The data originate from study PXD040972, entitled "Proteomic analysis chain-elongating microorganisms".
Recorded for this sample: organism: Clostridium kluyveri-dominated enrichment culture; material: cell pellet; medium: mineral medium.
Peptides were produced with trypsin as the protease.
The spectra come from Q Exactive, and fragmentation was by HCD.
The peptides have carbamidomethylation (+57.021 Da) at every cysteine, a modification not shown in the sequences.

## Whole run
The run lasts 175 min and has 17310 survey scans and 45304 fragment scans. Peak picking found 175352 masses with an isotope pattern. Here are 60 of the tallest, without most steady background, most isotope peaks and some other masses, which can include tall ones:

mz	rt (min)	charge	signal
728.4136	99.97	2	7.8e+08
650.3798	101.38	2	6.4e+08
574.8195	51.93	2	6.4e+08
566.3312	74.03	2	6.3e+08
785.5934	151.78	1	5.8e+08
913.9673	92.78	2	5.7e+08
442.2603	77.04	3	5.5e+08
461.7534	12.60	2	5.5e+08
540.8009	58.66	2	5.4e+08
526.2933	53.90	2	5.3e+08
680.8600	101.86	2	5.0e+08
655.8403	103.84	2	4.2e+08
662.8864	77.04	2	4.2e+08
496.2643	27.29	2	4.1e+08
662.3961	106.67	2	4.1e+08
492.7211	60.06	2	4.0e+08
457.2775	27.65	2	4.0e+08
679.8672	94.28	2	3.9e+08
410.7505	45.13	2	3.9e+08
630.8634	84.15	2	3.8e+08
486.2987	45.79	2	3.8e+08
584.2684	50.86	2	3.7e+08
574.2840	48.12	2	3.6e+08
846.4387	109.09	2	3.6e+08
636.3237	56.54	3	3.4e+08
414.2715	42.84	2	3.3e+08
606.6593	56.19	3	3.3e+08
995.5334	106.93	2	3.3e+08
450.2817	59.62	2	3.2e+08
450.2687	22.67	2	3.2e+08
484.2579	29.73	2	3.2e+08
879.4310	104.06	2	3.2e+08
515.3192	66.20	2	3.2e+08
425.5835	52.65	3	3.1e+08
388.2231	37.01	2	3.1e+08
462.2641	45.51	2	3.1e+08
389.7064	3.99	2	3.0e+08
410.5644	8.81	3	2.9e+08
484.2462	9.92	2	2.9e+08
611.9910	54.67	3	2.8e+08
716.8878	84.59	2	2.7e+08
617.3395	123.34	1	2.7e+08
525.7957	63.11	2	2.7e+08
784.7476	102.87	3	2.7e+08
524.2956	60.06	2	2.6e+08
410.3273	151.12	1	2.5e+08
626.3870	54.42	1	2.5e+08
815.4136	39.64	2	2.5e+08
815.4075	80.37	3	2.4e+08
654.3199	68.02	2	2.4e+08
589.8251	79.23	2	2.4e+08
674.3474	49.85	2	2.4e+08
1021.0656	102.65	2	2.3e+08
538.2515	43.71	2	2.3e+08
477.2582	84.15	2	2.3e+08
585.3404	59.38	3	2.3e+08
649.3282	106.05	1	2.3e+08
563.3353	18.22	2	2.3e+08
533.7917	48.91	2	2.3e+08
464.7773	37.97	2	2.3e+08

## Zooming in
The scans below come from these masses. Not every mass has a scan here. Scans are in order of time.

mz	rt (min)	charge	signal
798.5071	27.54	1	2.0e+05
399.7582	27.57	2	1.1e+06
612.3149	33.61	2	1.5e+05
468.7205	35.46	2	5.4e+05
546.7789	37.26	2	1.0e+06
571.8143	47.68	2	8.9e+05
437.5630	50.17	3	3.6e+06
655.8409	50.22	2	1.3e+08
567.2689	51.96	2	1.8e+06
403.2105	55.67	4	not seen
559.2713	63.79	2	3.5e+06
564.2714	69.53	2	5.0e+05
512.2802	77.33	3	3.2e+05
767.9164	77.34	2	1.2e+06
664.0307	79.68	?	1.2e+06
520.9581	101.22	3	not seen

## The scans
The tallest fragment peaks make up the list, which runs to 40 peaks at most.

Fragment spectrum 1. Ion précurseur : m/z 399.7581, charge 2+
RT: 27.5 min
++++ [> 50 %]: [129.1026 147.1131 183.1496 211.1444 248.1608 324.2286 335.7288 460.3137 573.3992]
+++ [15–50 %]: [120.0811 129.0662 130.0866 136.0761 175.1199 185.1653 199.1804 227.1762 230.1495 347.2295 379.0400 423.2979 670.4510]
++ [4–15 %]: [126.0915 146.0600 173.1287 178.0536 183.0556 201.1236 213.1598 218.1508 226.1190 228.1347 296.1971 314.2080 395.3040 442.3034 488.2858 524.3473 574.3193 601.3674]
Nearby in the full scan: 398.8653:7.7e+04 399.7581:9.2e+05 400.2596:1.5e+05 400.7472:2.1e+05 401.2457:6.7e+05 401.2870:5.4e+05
Best candidate: GAPLLVTK (prob. 99%)
Marked peaks: 147.1131 y1+; 248.1608 y2+; 347.2295 y3+; 460.3137 y4+; 573.3992 y5+; 670.4510 y6+; 335.7288 y6++; 129.0662 b2+; 226.1190 b3+; 129.1026 y1-H2O+; 130.0866 y1-NH3+; 230.1495 y2-H2O+; 442.3034 y4-H2O+; 173.1287 internal VT-CO; 183.1496 internal PL-CO; 185.1653 internal LV-CO; 199.1804 internal LL-CO; 201.1236 internal VT; 211.1444 internal PL; 213.1598 internal LV; 227.1762 internal LL; 296.1971 internal LVT-H2O; 314.2080 internal LVT; 324.2286 internal PLL; 423.2979 internal PLLV; 524.3473 internal PLLVT

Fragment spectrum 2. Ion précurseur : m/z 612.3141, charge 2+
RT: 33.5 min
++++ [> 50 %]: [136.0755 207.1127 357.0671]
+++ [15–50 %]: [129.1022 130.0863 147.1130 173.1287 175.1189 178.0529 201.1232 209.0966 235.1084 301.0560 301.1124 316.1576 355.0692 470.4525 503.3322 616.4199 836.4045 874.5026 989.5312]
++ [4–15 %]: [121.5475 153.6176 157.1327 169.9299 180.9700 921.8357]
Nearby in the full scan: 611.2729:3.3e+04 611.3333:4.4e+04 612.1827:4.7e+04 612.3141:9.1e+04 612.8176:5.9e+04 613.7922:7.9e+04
Best candidate: AYDEELVTKR (prob. 80%)
Marked peaks: 175.1189 y1+; 503.3322 y4+; 616.4199 y5+; 874.5026 y7+; 989.5312 y8+; 235.1084 b2+; 207.1127 a2+; 173.1287 internal VT-CO; 201.1232 internal VT; 136.0755 immonium Y

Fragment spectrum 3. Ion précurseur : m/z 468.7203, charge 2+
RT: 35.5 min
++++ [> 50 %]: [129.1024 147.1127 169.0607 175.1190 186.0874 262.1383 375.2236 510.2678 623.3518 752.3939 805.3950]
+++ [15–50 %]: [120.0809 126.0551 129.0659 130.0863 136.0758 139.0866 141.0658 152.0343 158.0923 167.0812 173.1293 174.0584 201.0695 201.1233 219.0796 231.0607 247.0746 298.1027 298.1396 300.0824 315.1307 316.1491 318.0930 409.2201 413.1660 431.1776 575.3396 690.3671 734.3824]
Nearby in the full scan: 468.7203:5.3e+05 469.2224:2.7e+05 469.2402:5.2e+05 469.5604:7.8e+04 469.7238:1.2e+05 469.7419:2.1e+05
Best candidate: MDDSIIDK (prob. 99%)
Marked peaks: 147.1127 y1+; 262.1383 y2+; 375.2236 y3+; 575.3396 y5+; 690.3671 y6+; 805.3950 y7+; 247.0746 b2+; 129.1024 y1-H2O+; 130.0863 y1-NH3+; 219.0796 a2+; 298.1396 internal DSI-H2O; 300.0824 internal DDS-H2O; 316.1491 internal DSI; 318.0930 internal DDS; 431.1776 internal DDSI

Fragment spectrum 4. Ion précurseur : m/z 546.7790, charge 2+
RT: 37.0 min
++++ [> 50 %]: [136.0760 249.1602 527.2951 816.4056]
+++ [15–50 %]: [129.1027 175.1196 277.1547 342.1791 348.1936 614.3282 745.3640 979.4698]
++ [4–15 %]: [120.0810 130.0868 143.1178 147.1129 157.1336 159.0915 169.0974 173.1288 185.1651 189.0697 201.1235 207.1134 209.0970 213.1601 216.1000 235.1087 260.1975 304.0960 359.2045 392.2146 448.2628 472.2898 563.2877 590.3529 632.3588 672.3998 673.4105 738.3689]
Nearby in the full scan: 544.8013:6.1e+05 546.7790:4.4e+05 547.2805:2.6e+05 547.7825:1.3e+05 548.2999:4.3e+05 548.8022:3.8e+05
Best candidate: IYAMSPAPSR (prob. 99%)
Marked peaks: 175.1196 y1+; 359.2045 y3+; 527.2951 y5+; 614.3282 y6+; 745.3640 y7+; 816.4056 y8+; 979.4698 y9+; 277.1547 b2+; 348.1936 b3+; 342.1791 y3-NH3+; 249.1602 a2+; 169.0974 internal PA; 207.1134 internal YA-CO; 235.1087 internal YA; 136.0760 immonium Y

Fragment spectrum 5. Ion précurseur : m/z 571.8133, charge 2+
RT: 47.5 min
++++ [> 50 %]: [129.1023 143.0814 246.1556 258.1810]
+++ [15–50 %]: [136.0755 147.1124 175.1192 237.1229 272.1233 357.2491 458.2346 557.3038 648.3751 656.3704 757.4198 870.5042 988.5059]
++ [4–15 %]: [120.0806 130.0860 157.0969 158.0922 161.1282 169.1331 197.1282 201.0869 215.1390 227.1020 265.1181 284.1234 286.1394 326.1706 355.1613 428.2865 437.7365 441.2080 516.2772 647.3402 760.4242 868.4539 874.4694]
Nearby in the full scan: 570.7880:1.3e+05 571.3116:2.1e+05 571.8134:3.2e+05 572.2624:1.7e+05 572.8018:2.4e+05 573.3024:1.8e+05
Best candidate: AAELTVVPDAR via the M+1 peak (prob. 99%)
Marked peaks: 175.1192 y1+; 246.1556 y2+; 458.2346 y4+; 557.3038 y5+; 656.3704 y6+; 757.4198 y7+; 870.5042 y8+; 143.0814 b2+; 272.1233 b3+; 158.0922 y1-NH3+; 441.2080 y4-NH3+; 169.1331 internal VP-CO; 197.1282 internal VP; 201.0869 internal AE; 215.1390 internal LT; 284.1234 internal PDA

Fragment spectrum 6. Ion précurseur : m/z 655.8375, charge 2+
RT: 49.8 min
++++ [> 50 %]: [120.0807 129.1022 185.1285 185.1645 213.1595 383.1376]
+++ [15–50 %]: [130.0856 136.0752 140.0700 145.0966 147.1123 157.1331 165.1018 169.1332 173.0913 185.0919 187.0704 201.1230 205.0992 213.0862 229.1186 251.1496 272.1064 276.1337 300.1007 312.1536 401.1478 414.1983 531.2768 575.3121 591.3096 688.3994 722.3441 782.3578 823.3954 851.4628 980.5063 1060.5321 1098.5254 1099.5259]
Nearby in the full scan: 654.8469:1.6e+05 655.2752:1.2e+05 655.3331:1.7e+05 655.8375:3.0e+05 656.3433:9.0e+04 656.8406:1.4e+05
Best candidate: ETVEYINSNIK via the M+1 peak (prob. 98%)
Marked peaks: 147.1123 y1+; 575.3121 y5+; 688.3994 y6+; 851.4628 y7+; 980.5063 y8+; 129.1022 y1-H2O+; 130.0856 y1-NH3+; 213.0862 b2-H2O+; 312.1536 b3-H2O+; 136.0752 immonium Y

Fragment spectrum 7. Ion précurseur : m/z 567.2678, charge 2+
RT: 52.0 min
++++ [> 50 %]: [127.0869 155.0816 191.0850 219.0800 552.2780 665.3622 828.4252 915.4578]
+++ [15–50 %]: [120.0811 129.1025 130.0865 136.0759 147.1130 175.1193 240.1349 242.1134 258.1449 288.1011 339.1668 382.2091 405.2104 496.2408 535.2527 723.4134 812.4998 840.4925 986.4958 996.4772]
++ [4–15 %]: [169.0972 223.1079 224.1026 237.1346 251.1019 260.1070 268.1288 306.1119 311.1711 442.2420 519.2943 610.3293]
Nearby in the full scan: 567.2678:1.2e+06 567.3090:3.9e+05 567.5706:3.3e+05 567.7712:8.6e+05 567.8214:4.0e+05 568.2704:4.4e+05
Best candidate: M(+15.99)ASYIFTER (prob. 99%)
Marked peaks: 175.1193 y1+; 405.2104 y3+; 552.2780 y4+; 665.3622 y5+; 828.4252 y6+; 915.4578 y7+; 986.4958 y8+; 219.0800 b2+; 306.1119 b3+; 535.2527 y4-NH3+; 268.1288 y4-NH3++; 155.0816 b2-CH4SO+; 242.1134 b3-CH4SO+; 288.1011 b3-H2O+; 191.0850 a2+; 223.1079 internal SY-CO; 251.1019 internal SY; 120.0811 immonium F; 136.0759 immonium Y

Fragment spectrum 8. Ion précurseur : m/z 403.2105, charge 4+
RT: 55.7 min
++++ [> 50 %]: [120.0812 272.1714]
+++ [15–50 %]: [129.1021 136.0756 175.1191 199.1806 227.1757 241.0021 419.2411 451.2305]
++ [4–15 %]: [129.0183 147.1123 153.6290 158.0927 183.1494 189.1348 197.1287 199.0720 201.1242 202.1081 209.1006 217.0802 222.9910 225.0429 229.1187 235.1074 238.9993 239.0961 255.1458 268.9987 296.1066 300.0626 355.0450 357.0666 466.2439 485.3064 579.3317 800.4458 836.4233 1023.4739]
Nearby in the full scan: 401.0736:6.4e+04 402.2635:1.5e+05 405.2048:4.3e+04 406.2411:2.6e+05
Best candidate: not identified

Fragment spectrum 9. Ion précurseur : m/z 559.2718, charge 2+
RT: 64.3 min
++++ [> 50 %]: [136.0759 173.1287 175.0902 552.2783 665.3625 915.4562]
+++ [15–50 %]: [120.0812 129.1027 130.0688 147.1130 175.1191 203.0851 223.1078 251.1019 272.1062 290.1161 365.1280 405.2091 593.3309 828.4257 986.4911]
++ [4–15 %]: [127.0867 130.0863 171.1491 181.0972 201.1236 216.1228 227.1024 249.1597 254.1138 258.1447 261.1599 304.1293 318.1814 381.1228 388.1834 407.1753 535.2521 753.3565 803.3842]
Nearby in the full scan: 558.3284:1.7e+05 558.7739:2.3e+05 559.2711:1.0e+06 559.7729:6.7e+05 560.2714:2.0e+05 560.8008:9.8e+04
Against scan 7, this peptide measures about 15.99 Da lighter. Recurring here: scan 7's y1+, y3+, y4+, y5+, y6+, y7+ and y8+. Shifted by that mass: that scan's b2+ to 203.0851, b3+ to 290.1161.
Best candidate: MASYIFTER (prob. 99%)
Marked peaks: 175.1191 y1+; 405.2091 y3+; 552.2783 y4+; 665.3625 y5+; 828.4257 y6+; 915.4562 y7+; 986.4911 y8+; 203.0851 b2+; 290.1161 b3+; 388.1834 y3-NH3+; 535.2521 y4-NH3+; 272.1062 b3-H2O+; 175.0902 a2+; 223.1078 internal SY-CO; 251.1019 internal SY; 261.1599 internal IF; 120.0812 immonium F; 136.0759 immonium Y

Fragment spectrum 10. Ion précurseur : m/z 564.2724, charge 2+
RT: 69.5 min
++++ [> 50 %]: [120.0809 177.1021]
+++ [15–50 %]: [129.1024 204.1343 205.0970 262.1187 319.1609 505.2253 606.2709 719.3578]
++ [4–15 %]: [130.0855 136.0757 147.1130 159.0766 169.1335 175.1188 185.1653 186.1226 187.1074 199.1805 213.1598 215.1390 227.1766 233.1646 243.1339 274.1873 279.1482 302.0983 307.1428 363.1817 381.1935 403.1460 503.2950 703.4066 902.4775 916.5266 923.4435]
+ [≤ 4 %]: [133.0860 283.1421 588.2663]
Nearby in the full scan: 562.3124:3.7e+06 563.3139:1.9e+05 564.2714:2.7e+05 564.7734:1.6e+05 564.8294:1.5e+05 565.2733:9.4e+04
Best candidate: GFGFITGEDGK (prob. 99%)
Marked peaks: 147.1130 y1+; 204.1343 y2+; 319.1609 y3+; 505.2253 y5+; 606.2709 y6+; 719.3578 y7+; 923.4435 y9+; 205.0970 b2+; 262.1187 b3+; 129.1024 y1-H2O+; 130.0855 y1-NH3+; 186.1226 y2-H2O+; 187.1074 y2-NH3+; 588.2663 y6-H2O+; 177.1021 a2+; 159.0766 internal TG; 215.1390 internal IT; 302.0983 internal GED; 403.1460 internal TGED; 120.0809 immonium F

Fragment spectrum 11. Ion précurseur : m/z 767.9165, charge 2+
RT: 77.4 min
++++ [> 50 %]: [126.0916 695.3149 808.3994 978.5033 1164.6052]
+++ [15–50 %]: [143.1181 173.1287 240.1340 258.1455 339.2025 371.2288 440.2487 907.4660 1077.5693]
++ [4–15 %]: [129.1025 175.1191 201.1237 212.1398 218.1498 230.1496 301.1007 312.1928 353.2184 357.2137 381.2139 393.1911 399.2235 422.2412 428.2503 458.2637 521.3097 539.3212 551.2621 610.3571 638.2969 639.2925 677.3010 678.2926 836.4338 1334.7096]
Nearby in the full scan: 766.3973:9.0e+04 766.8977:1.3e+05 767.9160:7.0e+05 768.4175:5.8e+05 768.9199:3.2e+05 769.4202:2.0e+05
Best candidate: SIK(+42.01)SVAVLGSGTMSR (prob. 95%)
Marked peaks: 175.1191 y1+; 393.1911 y3+; 551.2621 y5+; 638.2969 y6+; 695.3149 y7+; 808.3994 y8+; 907.4660 y9+; 978.5033 y10+; 1077.5693 y11+; 1164.6052 y12+; 1334.7096 y13+; 201.1237 b2+; 371.2288 b3+; 458.2637 b4+; 677.3010 y7-H2O+; 678.2926 y7-NH3+; 353.2184 b3-H2O+; 440.2487 b4-H2O+; 539.3212 b5-H2O+; 610.3571 b6-H2O+; 173.1287 a2+; 230.1496 internal K(+42.01)S-CO; 240.1340 internal K(+42.01)S-H2O; 258.1455 internal K(+42.01)S; 339.2025 internal K(+42.01)SV-H2O; 357.2137 internal K(+42.01)SV; 428.2503 internal K(+42.01)SVA; 126.0916 immonium K(ac)-NH3; 143.1181 immonium K(ac)

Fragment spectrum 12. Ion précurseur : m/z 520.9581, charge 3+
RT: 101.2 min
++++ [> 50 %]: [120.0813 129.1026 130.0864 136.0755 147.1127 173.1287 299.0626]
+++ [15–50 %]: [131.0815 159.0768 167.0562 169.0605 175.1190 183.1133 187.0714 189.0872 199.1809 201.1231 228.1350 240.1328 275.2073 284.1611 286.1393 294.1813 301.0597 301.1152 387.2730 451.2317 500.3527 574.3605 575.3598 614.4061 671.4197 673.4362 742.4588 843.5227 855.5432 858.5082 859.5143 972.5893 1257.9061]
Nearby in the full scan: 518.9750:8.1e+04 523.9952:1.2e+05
Best candidate: SADGQFVLAGNILVR via the M+1 peak (prob. 99%)
Marked peaks: 175.1190 y1+; 387.2730 y3+; 500.3527 y4+; 614.4061 y5+; 671.4197 y6+; 742.4588 y7+; 855.5432 y8+; 159.0768 b2+; 131.0815 a2+; 301.1152 internal DGQ; 120.0813 immonium F

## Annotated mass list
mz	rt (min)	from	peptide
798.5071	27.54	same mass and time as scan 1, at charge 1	GAPLLVTK
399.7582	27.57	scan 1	GAPLLVTK
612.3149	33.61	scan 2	AYDEELVTKR (uncertain)
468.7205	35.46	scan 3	MDDSIIDK
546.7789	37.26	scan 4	IYAMSPAPSR
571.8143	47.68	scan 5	AAELTVVPDAR via the M+1 peak
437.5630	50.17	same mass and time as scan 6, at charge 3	ETVEYINSNIK via the M+1 peak
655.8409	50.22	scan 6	ETVEYINSNIK via the M+1 peak
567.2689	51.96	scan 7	M(+15.99)ASYIFTER
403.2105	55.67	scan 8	unlabelled
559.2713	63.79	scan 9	MASYIFTER
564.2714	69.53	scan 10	GFGFITGEDGK
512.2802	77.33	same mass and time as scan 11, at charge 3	SIK(+42.01)SVAVLGSGTMSR
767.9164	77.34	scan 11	SIK(+42.01)SVAVLGSGTMSR
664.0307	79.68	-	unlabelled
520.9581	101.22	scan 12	SADGQFVLAGNILVR via the M+1 peak